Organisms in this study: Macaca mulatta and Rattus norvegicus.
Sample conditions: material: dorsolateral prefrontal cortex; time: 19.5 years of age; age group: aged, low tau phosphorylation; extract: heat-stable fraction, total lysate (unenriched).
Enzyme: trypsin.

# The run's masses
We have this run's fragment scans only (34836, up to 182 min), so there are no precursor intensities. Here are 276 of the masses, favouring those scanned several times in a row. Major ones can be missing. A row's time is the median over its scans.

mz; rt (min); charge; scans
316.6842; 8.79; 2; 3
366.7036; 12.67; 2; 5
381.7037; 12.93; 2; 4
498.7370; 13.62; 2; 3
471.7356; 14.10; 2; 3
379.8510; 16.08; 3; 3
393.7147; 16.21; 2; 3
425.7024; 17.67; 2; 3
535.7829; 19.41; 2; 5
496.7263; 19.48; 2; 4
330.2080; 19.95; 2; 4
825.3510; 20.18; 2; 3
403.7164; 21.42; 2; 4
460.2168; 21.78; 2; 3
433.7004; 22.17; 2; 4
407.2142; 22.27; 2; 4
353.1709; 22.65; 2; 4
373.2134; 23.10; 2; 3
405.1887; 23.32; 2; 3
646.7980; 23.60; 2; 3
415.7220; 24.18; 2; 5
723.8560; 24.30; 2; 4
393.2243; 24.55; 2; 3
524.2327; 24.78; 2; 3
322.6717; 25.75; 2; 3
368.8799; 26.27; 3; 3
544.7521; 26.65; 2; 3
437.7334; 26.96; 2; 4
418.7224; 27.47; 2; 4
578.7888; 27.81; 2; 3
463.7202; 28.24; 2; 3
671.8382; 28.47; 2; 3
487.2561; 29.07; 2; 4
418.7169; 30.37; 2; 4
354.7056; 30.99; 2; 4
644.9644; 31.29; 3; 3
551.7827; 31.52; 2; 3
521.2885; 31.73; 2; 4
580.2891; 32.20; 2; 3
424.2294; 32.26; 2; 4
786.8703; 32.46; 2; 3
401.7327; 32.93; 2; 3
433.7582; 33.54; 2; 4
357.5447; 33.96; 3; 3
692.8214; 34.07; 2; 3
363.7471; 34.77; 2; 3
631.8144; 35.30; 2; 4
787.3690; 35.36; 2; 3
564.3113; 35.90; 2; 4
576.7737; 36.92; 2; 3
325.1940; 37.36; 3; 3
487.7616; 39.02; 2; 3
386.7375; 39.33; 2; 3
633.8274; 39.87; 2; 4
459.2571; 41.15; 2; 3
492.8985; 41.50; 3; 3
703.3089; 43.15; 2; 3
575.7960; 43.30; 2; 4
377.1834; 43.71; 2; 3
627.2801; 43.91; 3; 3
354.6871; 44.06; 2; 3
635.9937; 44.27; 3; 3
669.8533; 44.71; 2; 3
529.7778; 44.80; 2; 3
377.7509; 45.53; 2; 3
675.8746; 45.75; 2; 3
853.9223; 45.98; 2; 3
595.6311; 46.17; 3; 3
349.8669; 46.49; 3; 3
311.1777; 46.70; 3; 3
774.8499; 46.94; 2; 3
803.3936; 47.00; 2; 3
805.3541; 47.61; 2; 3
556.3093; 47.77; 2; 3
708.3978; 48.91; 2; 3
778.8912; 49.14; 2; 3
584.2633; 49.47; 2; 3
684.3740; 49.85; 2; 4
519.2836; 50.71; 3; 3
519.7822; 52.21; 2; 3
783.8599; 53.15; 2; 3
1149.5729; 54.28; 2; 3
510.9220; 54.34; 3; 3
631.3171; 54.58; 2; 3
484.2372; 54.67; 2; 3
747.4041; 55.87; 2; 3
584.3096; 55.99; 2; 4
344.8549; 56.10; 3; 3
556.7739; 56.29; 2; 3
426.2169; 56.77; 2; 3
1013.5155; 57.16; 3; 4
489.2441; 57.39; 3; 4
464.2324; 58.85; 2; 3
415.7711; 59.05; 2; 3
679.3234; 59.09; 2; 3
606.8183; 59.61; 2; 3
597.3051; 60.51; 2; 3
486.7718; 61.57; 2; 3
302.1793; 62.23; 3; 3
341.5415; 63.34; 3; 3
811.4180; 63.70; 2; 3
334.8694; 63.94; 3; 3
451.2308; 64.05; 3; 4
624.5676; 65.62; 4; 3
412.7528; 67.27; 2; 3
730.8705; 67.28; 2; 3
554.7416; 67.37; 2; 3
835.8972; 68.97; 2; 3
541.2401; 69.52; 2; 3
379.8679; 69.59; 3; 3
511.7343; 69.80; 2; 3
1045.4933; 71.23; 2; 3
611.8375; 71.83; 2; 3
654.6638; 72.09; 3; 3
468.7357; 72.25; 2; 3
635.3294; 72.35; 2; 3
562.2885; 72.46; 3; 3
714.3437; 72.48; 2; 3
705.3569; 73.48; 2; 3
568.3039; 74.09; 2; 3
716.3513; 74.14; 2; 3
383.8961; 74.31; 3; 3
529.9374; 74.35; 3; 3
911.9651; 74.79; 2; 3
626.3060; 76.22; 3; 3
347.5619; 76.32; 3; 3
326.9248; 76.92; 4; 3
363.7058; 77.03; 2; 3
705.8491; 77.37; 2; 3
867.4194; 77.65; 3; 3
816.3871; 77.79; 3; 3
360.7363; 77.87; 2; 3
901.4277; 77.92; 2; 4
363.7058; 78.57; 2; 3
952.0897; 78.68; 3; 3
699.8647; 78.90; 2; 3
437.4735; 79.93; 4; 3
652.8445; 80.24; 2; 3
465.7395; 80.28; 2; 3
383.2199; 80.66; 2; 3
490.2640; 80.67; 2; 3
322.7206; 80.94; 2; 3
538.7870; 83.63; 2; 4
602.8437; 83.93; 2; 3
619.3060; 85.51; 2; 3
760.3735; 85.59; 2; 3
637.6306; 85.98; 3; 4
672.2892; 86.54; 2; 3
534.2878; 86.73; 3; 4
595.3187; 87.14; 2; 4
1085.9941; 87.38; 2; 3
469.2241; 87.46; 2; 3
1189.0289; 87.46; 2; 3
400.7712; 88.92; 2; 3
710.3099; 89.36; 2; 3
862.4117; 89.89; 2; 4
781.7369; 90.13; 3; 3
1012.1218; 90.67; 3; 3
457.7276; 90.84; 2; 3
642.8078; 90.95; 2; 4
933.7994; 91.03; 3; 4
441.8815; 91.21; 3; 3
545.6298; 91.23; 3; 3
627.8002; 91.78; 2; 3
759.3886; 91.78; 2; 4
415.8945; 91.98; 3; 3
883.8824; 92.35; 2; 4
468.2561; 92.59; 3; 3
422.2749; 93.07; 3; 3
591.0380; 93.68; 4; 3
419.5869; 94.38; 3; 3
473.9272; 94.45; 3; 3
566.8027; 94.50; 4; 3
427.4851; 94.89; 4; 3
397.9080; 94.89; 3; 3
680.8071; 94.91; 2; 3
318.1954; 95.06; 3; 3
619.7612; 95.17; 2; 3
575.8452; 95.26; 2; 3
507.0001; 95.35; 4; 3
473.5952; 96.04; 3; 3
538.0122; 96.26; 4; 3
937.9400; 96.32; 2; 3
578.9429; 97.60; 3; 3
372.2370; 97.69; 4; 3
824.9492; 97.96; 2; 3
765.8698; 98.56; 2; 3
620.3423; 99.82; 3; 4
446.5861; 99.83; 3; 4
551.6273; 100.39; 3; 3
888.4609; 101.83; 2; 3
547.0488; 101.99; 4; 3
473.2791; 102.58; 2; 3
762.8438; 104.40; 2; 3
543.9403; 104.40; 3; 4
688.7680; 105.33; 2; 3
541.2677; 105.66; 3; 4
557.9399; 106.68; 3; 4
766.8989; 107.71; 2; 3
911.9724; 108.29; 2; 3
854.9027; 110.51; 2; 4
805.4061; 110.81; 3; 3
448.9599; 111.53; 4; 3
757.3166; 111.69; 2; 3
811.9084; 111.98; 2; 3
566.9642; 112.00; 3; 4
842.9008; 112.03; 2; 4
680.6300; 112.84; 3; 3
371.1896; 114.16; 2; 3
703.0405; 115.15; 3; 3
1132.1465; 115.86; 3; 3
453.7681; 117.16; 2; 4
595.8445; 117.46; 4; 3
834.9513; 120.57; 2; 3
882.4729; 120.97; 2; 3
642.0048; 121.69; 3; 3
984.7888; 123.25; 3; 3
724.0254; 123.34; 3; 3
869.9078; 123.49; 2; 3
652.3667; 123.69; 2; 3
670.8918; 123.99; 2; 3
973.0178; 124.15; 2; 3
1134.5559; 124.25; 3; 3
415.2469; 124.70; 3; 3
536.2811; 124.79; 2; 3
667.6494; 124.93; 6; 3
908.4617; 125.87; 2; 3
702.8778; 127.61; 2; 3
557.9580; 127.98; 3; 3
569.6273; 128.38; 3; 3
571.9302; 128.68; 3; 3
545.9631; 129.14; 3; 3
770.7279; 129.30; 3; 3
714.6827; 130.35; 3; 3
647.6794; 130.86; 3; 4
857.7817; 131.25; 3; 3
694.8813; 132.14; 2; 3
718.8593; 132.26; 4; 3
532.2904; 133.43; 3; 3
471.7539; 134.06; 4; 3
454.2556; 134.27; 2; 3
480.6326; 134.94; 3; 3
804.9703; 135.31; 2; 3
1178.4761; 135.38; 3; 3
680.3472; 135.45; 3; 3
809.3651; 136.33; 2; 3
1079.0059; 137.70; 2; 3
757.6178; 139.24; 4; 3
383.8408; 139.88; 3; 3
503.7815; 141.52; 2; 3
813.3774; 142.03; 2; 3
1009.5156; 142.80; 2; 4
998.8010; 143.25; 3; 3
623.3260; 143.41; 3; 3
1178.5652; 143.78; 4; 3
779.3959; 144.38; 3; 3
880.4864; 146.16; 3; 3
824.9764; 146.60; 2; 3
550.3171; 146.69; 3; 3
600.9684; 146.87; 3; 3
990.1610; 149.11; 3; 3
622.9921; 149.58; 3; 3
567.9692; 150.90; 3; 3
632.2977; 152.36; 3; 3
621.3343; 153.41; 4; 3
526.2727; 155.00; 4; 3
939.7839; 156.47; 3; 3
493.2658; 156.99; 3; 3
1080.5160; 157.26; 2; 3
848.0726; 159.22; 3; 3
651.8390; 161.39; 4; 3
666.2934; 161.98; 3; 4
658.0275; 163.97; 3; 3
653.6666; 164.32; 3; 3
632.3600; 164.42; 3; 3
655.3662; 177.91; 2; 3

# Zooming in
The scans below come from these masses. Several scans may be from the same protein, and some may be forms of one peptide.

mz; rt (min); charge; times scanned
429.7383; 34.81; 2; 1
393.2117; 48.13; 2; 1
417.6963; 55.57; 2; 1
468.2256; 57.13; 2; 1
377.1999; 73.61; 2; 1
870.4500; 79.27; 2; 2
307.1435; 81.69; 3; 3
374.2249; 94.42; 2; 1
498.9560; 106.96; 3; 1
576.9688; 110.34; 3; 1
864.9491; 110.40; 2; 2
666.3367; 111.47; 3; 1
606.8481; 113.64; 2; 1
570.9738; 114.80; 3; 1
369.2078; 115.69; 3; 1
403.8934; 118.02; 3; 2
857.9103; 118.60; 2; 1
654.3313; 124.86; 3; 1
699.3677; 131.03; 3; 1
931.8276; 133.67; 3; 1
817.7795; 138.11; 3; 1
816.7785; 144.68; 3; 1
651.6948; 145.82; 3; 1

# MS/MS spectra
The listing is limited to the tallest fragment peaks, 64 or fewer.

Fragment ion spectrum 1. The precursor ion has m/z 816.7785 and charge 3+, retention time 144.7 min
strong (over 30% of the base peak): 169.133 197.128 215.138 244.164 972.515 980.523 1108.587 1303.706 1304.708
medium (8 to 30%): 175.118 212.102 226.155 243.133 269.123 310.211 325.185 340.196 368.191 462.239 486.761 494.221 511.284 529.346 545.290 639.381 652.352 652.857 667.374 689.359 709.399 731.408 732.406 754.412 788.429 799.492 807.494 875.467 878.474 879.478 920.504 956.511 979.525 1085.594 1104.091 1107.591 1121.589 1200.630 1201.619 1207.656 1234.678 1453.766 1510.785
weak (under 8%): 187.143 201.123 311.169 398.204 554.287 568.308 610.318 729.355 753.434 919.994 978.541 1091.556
Suggested sequence: LEGPNVSLKGPGVDLPSVNLSMPK (99%)
Protein: AHNAK nucleoprotein (AHNAK, F6S2X3)
What each peak is:
212.10,int GPG
215.14,a2
226.16,y2-H2O
243.13,b2
244.16,y2
269.12,int GPN
311.17,int PNV
340.20,int KGPG
368.19,int GPNV
398.20,int PNVS
462.24,y4
486.76,y9(2+)
494.22,b5-NH3
511.28,int PNVSL
610.32,b6
639.38,int PNVSLK
689.36,y6
788.43,y7
875.47,y8
919.99,y18(2+)
972.52,y9
1085.59,y10
1200.63,y11
1453.77,y14
1510.79,y15

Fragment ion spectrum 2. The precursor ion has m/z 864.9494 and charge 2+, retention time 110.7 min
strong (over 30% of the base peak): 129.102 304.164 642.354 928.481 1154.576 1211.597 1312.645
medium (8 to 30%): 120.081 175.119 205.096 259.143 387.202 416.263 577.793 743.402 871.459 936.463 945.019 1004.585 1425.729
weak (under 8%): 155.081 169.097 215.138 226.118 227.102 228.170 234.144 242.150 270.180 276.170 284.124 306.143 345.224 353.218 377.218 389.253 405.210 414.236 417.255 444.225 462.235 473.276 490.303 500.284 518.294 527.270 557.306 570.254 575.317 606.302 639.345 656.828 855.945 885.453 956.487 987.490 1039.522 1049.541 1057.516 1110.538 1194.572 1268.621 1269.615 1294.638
Suggested sequence: FGVLTGPEGQTPEAGLR (99%)
Protein: AHNAK nucleoprotein (AHNAK, F6S2X3)
What each peak is:
120.08,imm(F)
155.08,int GP
175.12,y1
205.10,b2
215.14,int LT
227.10,int PE
242.15,int AGL
270.18,int GVL
276.17,a3
284.12,int GPE
304.16,b3
345.22,y3
416.26,y4
490.30,a5
500.28,b5-H2O
518.29,b5
557.31,b6-H2O
575.32,b6
577.79,y11(2+)
606.30,y12(2+)
642.35,y6
656.83,y13(2+)
743.40,y7
855.95,p-H2O(2+)
871.46,y8
928.48,y9
1039.52,y10-H2O
1057.52,y10
1154.58,y11
1194.57,y12-NH3
1211.60,y12
1294.64,y13-H2O
1312.65,y13
1425.73,y14

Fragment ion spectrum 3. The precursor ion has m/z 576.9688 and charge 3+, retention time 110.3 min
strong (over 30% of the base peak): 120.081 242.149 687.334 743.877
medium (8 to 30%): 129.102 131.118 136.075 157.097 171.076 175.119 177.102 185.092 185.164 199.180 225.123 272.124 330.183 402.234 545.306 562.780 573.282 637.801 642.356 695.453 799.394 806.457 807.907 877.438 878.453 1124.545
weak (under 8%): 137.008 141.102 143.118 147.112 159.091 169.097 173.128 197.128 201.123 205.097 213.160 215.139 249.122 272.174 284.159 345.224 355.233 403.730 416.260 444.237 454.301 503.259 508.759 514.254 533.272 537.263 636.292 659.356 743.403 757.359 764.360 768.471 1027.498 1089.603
Same neutral mass as scan 2, in a different charge state and at about the same time. Recurring here: scan 2's b2, y1, y3, y4, y6 and y7.
Suggested sequence: FGVLTGPEGQTPEAGLR (90%)
Protein: AHNAK nucleoprotein (AHNAK, F6S2X3)
What each peak is:
120.08,imm(F)
175.12,y1
177.10,a2
205.10,b2
345.22,y3
416.26,y4
545.31,y5
642.36,y6
743.40,y7
Probable co-eluting peptide: IQLVEEELDRAQER, charge 3, m/z 576.64; its peaks: b2 242.15, b3 355.23, b4 454.30, y4 503.26, y5 659.36

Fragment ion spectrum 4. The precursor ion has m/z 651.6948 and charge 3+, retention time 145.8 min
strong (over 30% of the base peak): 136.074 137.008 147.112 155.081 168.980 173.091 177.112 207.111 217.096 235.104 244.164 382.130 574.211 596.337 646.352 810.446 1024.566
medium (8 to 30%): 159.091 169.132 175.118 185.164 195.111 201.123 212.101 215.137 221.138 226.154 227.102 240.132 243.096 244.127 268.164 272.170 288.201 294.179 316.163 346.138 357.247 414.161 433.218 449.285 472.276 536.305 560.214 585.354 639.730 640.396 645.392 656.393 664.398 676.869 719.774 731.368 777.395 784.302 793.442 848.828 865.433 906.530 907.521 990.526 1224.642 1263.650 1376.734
Suggested sequence: FSVPGLKAEGPDVALDLPK (99%)
Protein: AHNAK nucleoprotein (AHNAK, F6S2X3)
What each peak is:
147.11,y1
207.11,a2
217.10,b2-H2O
226.15,y2-H2O
235.10,b2
244.16,y2
268.16,int PGL
316.16,b3-H2O
357.25,y3
472.28,y4
585.35,y5
596.34,int PGLKAE
656.39,y6
676.87,y13(2+)
810.45,y16(2+)
1024.57,y10
1224.64,y12

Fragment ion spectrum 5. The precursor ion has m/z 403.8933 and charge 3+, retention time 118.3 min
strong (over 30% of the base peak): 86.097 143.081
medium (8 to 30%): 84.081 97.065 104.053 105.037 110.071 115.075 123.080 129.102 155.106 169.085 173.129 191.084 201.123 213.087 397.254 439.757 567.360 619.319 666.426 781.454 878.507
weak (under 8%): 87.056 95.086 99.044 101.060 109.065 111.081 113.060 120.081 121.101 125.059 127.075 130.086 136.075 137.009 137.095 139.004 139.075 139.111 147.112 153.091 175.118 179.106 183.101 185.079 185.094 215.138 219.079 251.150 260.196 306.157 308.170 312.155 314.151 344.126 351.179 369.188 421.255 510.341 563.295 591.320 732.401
Suggested sequence: ISMPDVGLHLK (99%)
Protein: AHNAK nucleoprotein (AHNAK, F6S2X3)
What each peak is:
84.08,imm(K-NH3)
86.10,imm(L/I)
104.05,imm(M)
110.07,imm(H)
129.10,y1-H2O
130.09,y1-NH3
147.11,y1
173.13,a2
191.08,int SM-CO
201.12,b2
213.09,int PD
219.08,int SM
251.15,int LH
260.20,y2
308.17,int GLH
312.16,int PDV
314.15,b3-H2O
344.13,int MPD
397.25,y3
421.26,int GLHL
439.76,y8(2+)
510.34,y4
567.36,y5
619.32,int PDVGLH
666.43,y6
781.45,y7
878.51,y8

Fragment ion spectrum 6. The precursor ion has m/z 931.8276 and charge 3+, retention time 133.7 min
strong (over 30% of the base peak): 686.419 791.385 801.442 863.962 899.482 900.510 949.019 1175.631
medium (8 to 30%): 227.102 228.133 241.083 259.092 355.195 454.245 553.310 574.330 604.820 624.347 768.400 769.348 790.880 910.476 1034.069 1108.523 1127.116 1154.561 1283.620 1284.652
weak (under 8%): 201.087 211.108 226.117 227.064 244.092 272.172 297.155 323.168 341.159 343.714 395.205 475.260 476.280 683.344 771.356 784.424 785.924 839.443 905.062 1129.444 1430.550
Suggested sequence: LNSEPWGLVAPPQPVPPTEGRPGIER (90%)
Protein: Ankyrin repeat domain 34A (ANKRD34A, G7MG31)
What each peak is:
211.11,b2-NH3
228.13,b2
297.16,b3-H2O
323.17,int PPQ
341.16,int PWG
454.25,int PWGL
553.31,y5-H2O
604.82,y11(2+)
624.35,int PWGLVA
863.96,y16(2+)
899.48,y17(2+)
949.02,y18(2+)
1034.07,y20(2+)
1127.12,y21(2+)
1175.63,y22(2+)

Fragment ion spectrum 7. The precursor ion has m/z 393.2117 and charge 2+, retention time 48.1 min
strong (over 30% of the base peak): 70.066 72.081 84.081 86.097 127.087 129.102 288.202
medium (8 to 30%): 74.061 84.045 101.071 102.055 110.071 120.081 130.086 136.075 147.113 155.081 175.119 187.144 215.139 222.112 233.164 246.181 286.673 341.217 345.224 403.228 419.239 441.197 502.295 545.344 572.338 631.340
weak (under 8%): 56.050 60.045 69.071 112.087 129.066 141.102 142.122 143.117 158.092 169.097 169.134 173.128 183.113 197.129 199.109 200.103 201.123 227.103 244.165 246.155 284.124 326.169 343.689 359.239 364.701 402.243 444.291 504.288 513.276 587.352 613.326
Suggested sequence: GPEVDIR (95%)
Protein: AHNAK nucleoprotein (AHNAK, F6S2X3)
What each peak is:
70.07,imm(P)
72.08,imm(V)
84.05,imm(E-H2O)
86.10,imm(L/I)
102.06,imm(E)
112.09,imm(R-NH3)
127.09,a2
155.08,b2
158.09,y1-NH3
175.12,y1
199.11,int PE-CO
227.10,int PE
284.12,b3
288.20,y2
326.17,int PEV
364.70,y6(2+)
403.23,y3
441.20,int PEVD
502.30,y4
613.33,y5-H2O
631.34,y5

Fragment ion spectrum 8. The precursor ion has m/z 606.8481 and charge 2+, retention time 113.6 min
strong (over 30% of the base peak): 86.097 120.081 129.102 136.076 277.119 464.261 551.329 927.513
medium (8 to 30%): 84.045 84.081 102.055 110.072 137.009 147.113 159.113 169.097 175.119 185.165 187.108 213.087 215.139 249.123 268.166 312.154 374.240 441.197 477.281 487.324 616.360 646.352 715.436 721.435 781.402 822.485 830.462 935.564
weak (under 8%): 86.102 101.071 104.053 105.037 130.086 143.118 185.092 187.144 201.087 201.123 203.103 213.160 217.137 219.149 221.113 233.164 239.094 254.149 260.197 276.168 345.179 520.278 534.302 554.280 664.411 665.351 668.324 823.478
Suggested sequence: VSVPDVELNLK (99%)
Protein: AHNAK nucleoprotein (AHNAK, F6S2X3)
What each peak is:
84.05,imm(E-H2O)
84.08,imm(K-NH3)
86.10,imm(L/I)
102.06,imm(E)
129.10,y1-H2O
130.09,y1-NH3
147.11,y1
159.11,a2
169.10,b2-H2O
187.11,b2
260.20,y2
268.17,b3-H2O
312.15,int VPD
374.24,y3
441.20,int PDVE
464.26,y8(2+)
487.32,y4
554.28,int PDVEL
616.36,y5
668.32,int PDVELN
715.44,y6
830.46,y7
927.51,y8

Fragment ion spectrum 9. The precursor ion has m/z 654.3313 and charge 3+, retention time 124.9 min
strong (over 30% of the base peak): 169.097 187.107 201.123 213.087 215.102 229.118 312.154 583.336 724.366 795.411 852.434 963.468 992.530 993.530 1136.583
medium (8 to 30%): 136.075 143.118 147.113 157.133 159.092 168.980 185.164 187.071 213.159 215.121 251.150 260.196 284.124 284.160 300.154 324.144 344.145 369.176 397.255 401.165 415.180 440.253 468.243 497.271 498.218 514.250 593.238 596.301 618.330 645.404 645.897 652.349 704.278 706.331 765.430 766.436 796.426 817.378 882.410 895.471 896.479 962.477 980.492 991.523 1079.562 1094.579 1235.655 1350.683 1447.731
Suggested sequence: VDIDAPDVGVQGPDWHLK (99%)
Protein: AHNAK nucleoprotein (AHNAK, F6S2X3)
What each peak is:
147.11,y1
159.09,imm(W)
169.10,int AP
187.07,int DA
187.11,a2
201.12,int DI-CO
213.09,int PD
215.10,b2
229.12,int DI
251.15,int HL
260.20,y2
284.12,int DAP
300.15,int IDA
312.15,int PDV
324.14,int WH
344.15,int DID
369.18,int PDVG
397.26,y3
415.18,int DIDA
468.24,int PDVGV
514.25,b5
583.34,y4
596.30,int PDVGVQ
618.33,y11(2+)
724.37,y13(2+)
795.41,y6
852.43,y7
882.41,b9
962.48,y8-H2O
963.47,b10-H2O
980.49,y8
1079.56,y9
1136.58,y10
1235.66,y11
1350.68,y12
1447.73,y13

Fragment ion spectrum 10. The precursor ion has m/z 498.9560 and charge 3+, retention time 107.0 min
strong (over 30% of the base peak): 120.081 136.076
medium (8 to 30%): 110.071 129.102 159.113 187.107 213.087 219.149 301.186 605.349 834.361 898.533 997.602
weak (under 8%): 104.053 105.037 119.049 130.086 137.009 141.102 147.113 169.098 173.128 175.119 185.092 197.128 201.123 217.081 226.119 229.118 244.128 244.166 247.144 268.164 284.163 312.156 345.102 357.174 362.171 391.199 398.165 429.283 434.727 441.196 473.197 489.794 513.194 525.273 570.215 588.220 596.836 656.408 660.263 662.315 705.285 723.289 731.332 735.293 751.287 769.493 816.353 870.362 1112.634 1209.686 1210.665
Compared with scan 8, the neutral mass is about 282.16 Da heavier. Recurring here: that scan's b2 and y1. Shifted by that mass: scan 8's y3 to 656.41 (y6 here), y4 to 769.49 (y7 here), y5 to 898.53 (y8 here), y6 to 997.60 (y9 here), y7 to 1112.63 (y10 here).
Suggested sequence: VSVPDVELNLKGPK (99%)
Protein: AHNAK nucleoprotein (AHNAK, F6S2X3)
What each peak is:
129.10,y1-H2O
130.09,y1-NH3
147.11,y1
159.11,a2
169.10,b2-H2O
187.11,b2
244.17,y2
268.16,b3-H2O
284.16,y3-NH3
301.19,y3
312.16,int VPD
357.17,int ELN
429.28,y4
441.20,int PDVE
596.84,y11-NH3(2+)
605.35,y11(2+)
656.41,y6
769.49,y7
898.53,y8
997.60,y9
1112.63,y10
1209.69,y11

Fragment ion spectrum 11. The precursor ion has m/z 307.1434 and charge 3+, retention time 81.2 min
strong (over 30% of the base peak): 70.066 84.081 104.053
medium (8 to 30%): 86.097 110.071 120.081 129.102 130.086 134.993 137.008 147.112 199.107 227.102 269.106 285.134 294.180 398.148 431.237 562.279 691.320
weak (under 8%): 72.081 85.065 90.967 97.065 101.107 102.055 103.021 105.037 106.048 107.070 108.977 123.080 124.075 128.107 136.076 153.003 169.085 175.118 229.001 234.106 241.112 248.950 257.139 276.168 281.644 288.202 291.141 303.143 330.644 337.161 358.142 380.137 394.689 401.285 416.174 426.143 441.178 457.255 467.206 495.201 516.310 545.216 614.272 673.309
Suggested sequence: MPEMHFK (99%)
Protein: AHNAK nucleoprotein (AHNAK, F6S2X3)
What each peak is:
70.07,imm(P)
84.08,imm(K-NH3)
101.11,imm(K)
102.06,imm(E)
104.05,imm(M)
110.07,imm(H)
120.08,imm(F)
129.10,y1-H2O
130.09,y1-NH3
147.11,y1
199.11,int PE-CO
227.10,int PE
241.11,int MH-CO
257.14,int HF-CO
269.11,int MH
276.17,y2-H2O
281.64,y4(2+)
285.13,int HF
294.18,y2
337.16,y5-H2O(2+)
358.14,b3
380.14,int EMH-H2O
394.69,y6(2+)
398.15,int EMH
416.17,int MHF
431.24,y3
495.20,int PEMH
545.22,int EMHF
562.28,y4
673.31,y5-H2O
691.32,y5

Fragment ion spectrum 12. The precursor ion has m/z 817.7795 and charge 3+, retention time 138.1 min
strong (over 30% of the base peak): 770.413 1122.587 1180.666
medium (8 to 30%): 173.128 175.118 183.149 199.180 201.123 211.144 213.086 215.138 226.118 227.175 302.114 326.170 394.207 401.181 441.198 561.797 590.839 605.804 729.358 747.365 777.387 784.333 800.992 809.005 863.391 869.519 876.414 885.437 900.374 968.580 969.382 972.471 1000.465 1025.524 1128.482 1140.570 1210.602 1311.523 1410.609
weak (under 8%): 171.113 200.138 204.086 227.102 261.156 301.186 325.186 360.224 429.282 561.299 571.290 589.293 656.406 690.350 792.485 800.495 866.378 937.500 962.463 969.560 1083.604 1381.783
Suggested sequence: TPSFGVSAPQVSIPDVNVNLKGPK (90%)
Protein: AHNAK nucleoprotein (AHNAK, F6S2X3)
What each peak is:
171.11,a2
301.19,y3
325.19,int PQV
326.17,int IPD
429.28,y4
561.30,a6
571.29,b6-H2O
589.29,b6
590.84,y11(2+)
656.41,y6
729.36,b8-H2O
747.37,b8
869.52,y8
968.58,y9
972.47,b10
1083.60,y10
1140.57,b12-H2O
1180.67,y11

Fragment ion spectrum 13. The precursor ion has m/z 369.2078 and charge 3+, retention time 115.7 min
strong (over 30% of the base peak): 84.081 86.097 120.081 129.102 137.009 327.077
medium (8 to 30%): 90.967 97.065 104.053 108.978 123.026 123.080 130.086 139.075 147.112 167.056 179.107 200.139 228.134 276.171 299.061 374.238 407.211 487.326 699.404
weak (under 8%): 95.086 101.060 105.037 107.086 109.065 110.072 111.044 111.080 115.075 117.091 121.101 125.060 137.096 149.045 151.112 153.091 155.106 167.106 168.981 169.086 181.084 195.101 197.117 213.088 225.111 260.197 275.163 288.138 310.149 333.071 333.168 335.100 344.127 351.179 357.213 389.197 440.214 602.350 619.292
Suggested sequence: FKMPDINIK (99%)
Protein: AHNAK nucleoprotein (AHNAK, F6S2X3)
What each peak is:
84.08,imm(K-NH3)
86.10,imm(L/I)
104.05,imm(M)
120.08,imm(F)
129.10,y1-H2O
130.09,y1-NH3
147.11,y1
195.10,b3-H2O(2+)
260.20,y2
276.17,b2
310.15,b5(2+)
344.13,int MPD
357.21,y3-NH3
374.24,y3
389.20,b3-H2O
407.21,b3
440.21,int PDIN
487.33,y4
602.35,y5
619.29,b5
699.40,y6

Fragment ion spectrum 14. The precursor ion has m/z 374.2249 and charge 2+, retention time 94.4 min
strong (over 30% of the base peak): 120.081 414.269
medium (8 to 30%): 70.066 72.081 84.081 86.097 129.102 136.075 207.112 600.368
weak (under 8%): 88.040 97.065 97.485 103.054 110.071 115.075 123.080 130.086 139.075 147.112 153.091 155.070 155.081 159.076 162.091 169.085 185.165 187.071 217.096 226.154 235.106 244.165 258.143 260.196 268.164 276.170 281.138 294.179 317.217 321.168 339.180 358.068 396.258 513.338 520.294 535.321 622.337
Suggested sequence: FSVPGLK (99%)
Protein: AHNAK nucleoprotein (AHNAK, F6S2X3)
What each peak is:
70.07,imm(P)
72.08,imm(V)
84.08,imm(K-NH3)
86.10,imm(L/I)
120.08,imm(F)
129.10,y1-H2O
130.09,y1-NH3
147.11,y1
155.08,int PG
207.11,a2
217.10,b2-H2O
235.11,b2
260.20,y2
268.16,int PGL
317.22,y3
396.26,y4-H2O
414.27,y4
513.34,y5
600.37,y6

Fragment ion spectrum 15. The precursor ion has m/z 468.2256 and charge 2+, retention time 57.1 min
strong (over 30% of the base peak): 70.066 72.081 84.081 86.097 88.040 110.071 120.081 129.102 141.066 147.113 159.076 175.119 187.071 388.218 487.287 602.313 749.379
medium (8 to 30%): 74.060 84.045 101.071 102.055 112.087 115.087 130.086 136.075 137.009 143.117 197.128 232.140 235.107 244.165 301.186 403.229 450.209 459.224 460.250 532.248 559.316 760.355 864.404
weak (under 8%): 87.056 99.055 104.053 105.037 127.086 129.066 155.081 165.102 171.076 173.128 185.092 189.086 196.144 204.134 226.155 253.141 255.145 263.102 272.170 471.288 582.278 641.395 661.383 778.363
Suggested sequence: ADFDVSGPK (99%)
Protein: AHNAK nucleoprotein (AHNAK, F6S2X3)
What each peak is:
70.07,imm(P)
72.08,imm(V)
84.08,imm(K-NH3)
88.04,imm(D)
120.08,imm(F)
127.09,int GP-CO
129.10,y1-H2O
130.09,y1-NH3
147.11,y1
155.08,int GP
159.08,a2
187.07,b2
226.16,y2-H2O
235.11,int DF-CO
244.17,y2
263.10,int DF
301.19,y3
388.22,y4
459.22,p-H2O(2+)
487.29,y5
602.31,y6
749.38,y7
864.40,y8

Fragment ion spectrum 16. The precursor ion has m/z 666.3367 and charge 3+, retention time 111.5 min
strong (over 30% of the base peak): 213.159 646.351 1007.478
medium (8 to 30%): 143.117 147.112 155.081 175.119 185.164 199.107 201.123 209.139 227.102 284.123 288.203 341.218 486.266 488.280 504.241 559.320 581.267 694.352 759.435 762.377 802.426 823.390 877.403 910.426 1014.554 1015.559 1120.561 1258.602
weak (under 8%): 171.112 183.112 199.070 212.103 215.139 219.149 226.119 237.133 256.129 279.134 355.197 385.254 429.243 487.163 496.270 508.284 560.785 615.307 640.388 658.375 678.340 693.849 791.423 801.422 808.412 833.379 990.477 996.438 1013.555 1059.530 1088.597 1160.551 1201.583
Suggested sequence: GPEVDLKGPNLDFEGPNAK (99%)
Protein: AHNAK nucleoprotein (AHNAK, F6S2X3)
What each peak is:
147.11,y1
155.08,b2
201.12,y2-NH3
256.13,a3
284.12,b3
429.24,y4
486.27,y5
615.31,y6
693.85,y13(2+)
762.38,y7
877.40,y8
990.48,y9
1201.58,y11
1258.60,y12

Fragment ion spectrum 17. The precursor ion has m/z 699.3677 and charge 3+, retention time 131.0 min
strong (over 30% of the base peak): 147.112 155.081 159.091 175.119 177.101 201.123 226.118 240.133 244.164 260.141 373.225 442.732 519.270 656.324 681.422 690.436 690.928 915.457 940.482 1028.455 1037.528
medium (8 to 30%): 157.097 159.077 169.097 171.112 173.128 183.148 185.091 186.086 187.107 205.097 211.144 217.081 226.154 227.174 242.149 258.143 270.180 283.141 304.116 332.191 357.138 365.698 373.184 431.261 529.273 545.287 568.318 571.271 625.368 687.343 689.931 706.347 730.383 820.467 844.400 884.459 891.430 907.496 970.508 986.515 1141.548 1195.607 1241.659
Suggested sequence: MKLPQFGVSAPGSDLHVNAK (90%)
Protein: AHNAK nucleoprotein (AHNAK, F6S2X3)
What each peak is:
147.11,y1
201.12,y2-NH3
226.12,int APG
240.13,int VSA-H2O
258.14,int VSA
260.14,b2
332.19,y3
357.14,int PGSD
373.18,int PQF
373.23,b3
431.26,y4
442.73,b8-NH3(2+)
519.27,y10(2+)
529.27,int PQFGV
568.32,y5
884.46,b8-NH3
940.48,y9
970.51,b9-H2O
1037.53,y10
1195.61,y12

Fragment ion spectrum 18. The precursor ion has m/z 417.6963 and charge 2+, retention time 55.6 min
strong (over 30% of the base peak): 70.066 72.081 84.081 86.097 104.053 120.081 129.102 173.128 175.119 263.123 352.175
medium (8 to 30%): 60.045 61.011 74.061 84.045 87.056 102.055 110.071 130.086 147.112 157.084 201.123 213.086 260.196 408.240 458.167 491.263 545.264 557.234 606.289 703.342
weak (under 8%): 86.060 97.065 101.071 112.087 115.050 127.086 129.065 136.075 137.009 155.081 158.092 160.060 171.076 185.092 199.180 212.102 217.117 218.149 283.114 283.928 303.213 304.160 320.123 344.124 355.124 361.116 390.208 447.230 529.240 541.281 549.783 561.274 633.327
Suggested sequence: MPDMNVK (95%)
Protein: AHNAK nucleoprotein (AHNAK, F6S2X3)
What each peak is:
70.07,imm(P)
72.08,imm(V)
84.08,imm(K-NH3)
87.06,imm(N)
104.05,imm(M)
129.10,y1-H2O
130.09,y1-NH3
147.11,y1
344.12,b3
352.18,y6(2+)
361.12,int DMN
458.17,int PDMN
491.26,y4
557.23,int PDMNV
606.29,y5
703.34,y6

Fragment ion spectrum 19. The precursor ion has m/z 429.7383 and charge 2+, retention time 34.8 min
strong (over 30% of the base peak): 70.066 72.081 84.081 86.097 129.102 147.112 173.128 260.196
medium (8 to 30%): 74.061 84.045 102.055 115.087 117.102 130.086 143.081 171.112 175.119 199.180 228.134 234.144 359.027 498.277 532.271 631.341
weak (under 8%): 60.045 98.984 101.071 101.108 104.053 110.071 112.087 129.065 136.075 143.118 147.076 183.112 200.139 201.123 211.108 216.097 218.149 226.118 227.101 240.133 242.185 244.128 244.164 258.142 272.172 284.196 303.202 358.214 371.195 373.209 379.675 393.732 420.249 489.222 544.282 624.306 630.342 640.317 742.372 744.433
Suggested sequence: VQVGGDGVK (98%)
Protein: AHNAK nucleoprotein (AHNAK, F6S2X3)
What each peak is:
72.08,imm(V)
84.05,imm(Q-NH3)
84.08,imm(K-NH3)
101.07,imm(Q)
101.11,imm(K)
129.10,y1-H2O
130.09,y1-NH3
147.11,y1
200.14,a2
211.11,b2-NH3
228.13,b2
303.20,y3
371.20,y8-H2O(2+)
532.27,y6
631.34,y7
742.37,y8-NH3

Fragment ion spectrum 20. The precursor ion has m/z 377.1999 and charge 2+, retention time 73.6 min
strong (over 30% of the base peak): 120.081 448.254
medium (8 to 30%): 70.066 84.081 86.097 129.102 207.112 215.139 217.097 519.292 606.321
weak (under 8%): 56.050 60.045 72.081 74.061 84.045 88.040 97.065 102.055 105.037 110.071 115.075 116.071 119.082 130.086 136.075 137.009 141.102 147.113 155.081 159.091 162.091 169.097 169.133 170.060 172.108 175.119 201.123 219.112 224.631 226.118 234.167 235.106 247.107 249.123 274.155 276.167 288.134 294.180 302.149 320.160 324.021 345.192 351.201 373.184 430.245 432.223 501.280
Suggested sequence: FSAPGFK (99%)
Protein: AHNAK nucleoprotein (AHNAK, F6S2X3)
What each peak is:
60.05,imm(S)
70.07,imm(P)
84.08,imm(K-NH3)
120.08,imm(F)
129.10,y1-H2O
130.09,y1-NH3
141.10,int AP-CO
147.11,y1
155.08,int PG
169.10,int AP
207.11,a2
217.10,b2-H2O
224.63,y4(2+)
226.12,int APG
235.11,b2
276.17,y2-H2O
288.13,b3-H2O
294.18,y2
302.15,int PGF
351.20,y3
373.18,int APGF
430.25,y4-H2O
448.25,y4
519.29,y5
606.32,y6

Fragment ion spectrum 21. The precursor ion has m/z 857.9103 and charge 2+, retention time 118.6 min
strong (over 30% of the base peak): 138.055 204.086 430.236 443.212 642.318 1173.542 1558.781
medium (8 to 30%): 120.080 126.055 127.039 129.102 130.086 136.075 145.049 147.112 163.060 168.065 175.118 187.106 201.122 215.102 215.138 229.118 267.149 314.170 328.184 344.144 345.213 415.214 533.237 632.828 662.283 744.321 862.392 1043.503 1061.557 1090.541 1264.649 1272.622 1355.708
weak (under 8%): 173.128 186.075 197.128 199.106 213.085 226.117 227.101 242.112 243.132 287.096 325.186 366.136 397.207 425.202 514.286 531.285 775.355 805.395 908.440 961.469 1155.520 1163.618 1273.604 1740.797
Suggested sequence: VDVEVPDVSLECPEGK (99%)
Protein: AHNAK nucleoprotein (AHNAK, F6S2X3)
What each peak is:
129.10,y1-H2O
130.09,y1-NH3
147.11,y1
187.11,a2
215.10,b2
314.17,b3
328.18,int VEV
344.14,int DVE
415.21,a4
425.20,b4-H2O
443.21,b4
533.24,y5
662.28,y6
775.36,y7
862.39,y8
961.47,y9
1155.52,y11-H2O
1173.54,y11
1272.62,y12

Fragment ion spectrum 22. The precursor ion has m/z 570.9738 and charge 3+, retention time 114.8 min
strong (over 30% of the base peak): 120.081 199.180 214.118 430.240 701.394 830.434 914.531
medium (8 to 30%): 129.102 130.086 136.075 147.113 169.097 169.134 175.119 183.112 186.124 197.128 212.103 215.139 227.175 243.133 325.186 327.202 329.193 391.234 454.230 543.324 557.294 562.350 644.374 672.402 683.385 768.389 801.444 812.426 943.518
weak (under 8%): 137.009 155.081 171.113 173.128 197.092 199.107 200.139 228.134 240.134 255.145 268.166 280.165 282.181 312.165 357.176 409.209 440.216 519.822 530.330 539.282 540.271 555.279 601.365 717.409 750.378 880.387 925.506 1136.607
Suggested sequence: VNIETPNLEGTLTGPR (99%)
Protein: AHNAK nucleoprotein (AHNAK, F6S2X3)
What each peak is:
155.08,int GP
171.11,int TP-CO
175.12,y1
186.12,a2
197.09,b2-NH3
197.13,int TL-H2O
199.11,int TP
200.14,int NI-CO
212.10,int PN
214.12,b2
215.14,int TL
228.13,int NI
243.13,int IE
255.15,y2-NH3
312.17,y3-NH3
325.19,int PNL
327.20,b3
329.19,y3
357.18,int NIE
430.24,y4
454.23,int PNLE
539.28,b5-H2O
540.27,b5-NH3
543.32,y5
557.29,b5
644.37,y6
683.39,y7-H2O
701.39,y7
750.38,b7-H2O
768.39,b7
812.43,y8-H2O
830.43,y8
925.51,y9-H2O
943.52,y9
1136.61,y11-H2O

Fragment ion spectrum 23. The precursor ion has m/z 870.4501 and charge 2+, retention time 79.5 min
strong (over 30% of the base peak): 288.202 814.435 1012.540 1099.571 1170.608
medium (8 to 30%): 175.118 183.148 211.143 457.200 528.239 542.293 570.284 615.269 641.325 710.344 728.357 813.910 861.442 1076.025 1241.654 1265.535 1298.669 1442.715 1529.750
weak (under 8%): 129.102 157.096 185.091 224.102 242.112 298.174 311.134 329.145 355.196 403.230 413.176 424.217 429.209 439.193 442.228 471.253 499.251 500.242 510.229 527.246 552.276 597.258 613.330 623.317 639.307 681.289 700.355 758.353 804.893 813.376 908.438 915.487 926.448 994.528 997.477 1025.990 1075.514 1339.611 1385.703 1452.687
Suggested sequence: LPSGSGAASPTPGSAVDIR (99%)
Protein: AHNAK nucleoprotein (AHNAK, F6S2X3)
What each peak is:
157.10,int PS-CO
175.12,y1
183.15,a2
185.09,int PS
211.14,b2
224.10,int PSG-H2O
242.11,int PSG
288.20,y2
298.17,b3
329.15,int PSGS
355.20,b4
403.23,y3
424.22,b5-H2O
442.23,b5
457.20,int PSGSGA
471.25,a6
499.25,b6
527.25,int PGSAVD
542.29,a7
552.28,b7-H2O
570.28,b7
613.33,a8
623.32,b8-H2O
641.33,b8
700.36,y7-NH3
710.34,b9-H2O
728.36,b9
804.89,y18-H2O(2+)
813.91,y18(2+)
814.44,y8
861.44,p-H2O(2+)
908.44,b11-H2O
915.49,y9
926.45,b11
994.53,y10-H2O
1012.54,y10
1099.57,y11
1170.61,y12
1241.65,y13
1298.67,y14
1385.70,y15
1442.72,y16
1452.69,b17
1529.75,y17

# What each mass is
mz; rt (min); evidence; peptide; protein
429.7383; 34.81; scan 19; VQVGGDGVK; AHNAK
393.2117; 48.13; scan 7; GPEVDIR; AHNAK
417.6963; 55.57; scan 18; MPDMNVK; AHNAK
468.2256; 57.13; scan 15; ADFDVSGPK; AHNAK
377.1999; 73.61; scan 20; FSAPGFK; AHNAK
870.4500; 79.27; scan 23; LPSGSGAASPTPGSAVDIR; AHNAK
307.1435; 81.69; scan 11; MPEMHFK; AHNAK
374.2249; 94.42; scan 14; FSVPGLK; AHNAK
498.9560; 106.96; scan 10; VSVPDVELNLKGPK; AHNAK
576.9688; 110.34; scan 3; FGVLTGPEGQTPEAGLR; AHNAK
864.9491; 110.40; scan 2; FGVLTGPEGQTPEAGLR; AHNAK
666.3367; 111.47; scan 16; GPEVDLKGPNLDFEGPNAK; AHNAK
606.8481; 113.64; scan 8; VSVPDVELNLK; AHNAK
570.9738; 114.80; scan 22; VNIETPNLEGTLTGPR; AHNAK
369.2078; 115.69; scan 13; FKMPDINIK; AHNAK
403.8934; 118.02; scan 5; ISMPDVGLHLK; AHNAK
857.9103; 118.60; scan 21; VDVEVPDVSLECPEGK; AHNAK
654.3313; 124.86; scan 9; VDIDAPDVGVQGPDWHLK; AHNAK
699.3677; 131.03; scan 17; MKLPQFGVSAPGSDLHVNAK; AHNAK
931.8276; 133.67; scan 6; LNSEPWGLVAPPQPVPPTEGRPGIER; ANKRD34A
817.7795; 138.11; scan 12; TPSFGVSAPQVSIPDVNVNLKGPK; AHNAK
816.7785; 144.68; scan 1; LEGPNVSLKGPGVDLPSVNLSMPK; AHNAK
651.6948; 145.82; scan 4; FSVPGLKAEGPDVALDLPK; AHNAK

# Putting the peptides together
- Scans 1, 2, 3, 4, 5, 7, 8, 9, 10, 11, 12, 13, 14, 15, 16, 17, 18, 19, 20, 21, 22 and 23: 21 peptides of AHNAK nucleoprotein (AHNAK, F6S2X3). These scans cover residues 209-227, 316-332, 543-558, 760-766, 1060-1066, 1454-1464, 2214-2229, 2555-2572, 3350-3363, 3417-3435, 3468-3474, 4150-4158, 4559-4565, 4772-4780, 4815-4833, 5119-5142, 5208-5231, 5273-5281 and 5341-5360 of its 5825 residues.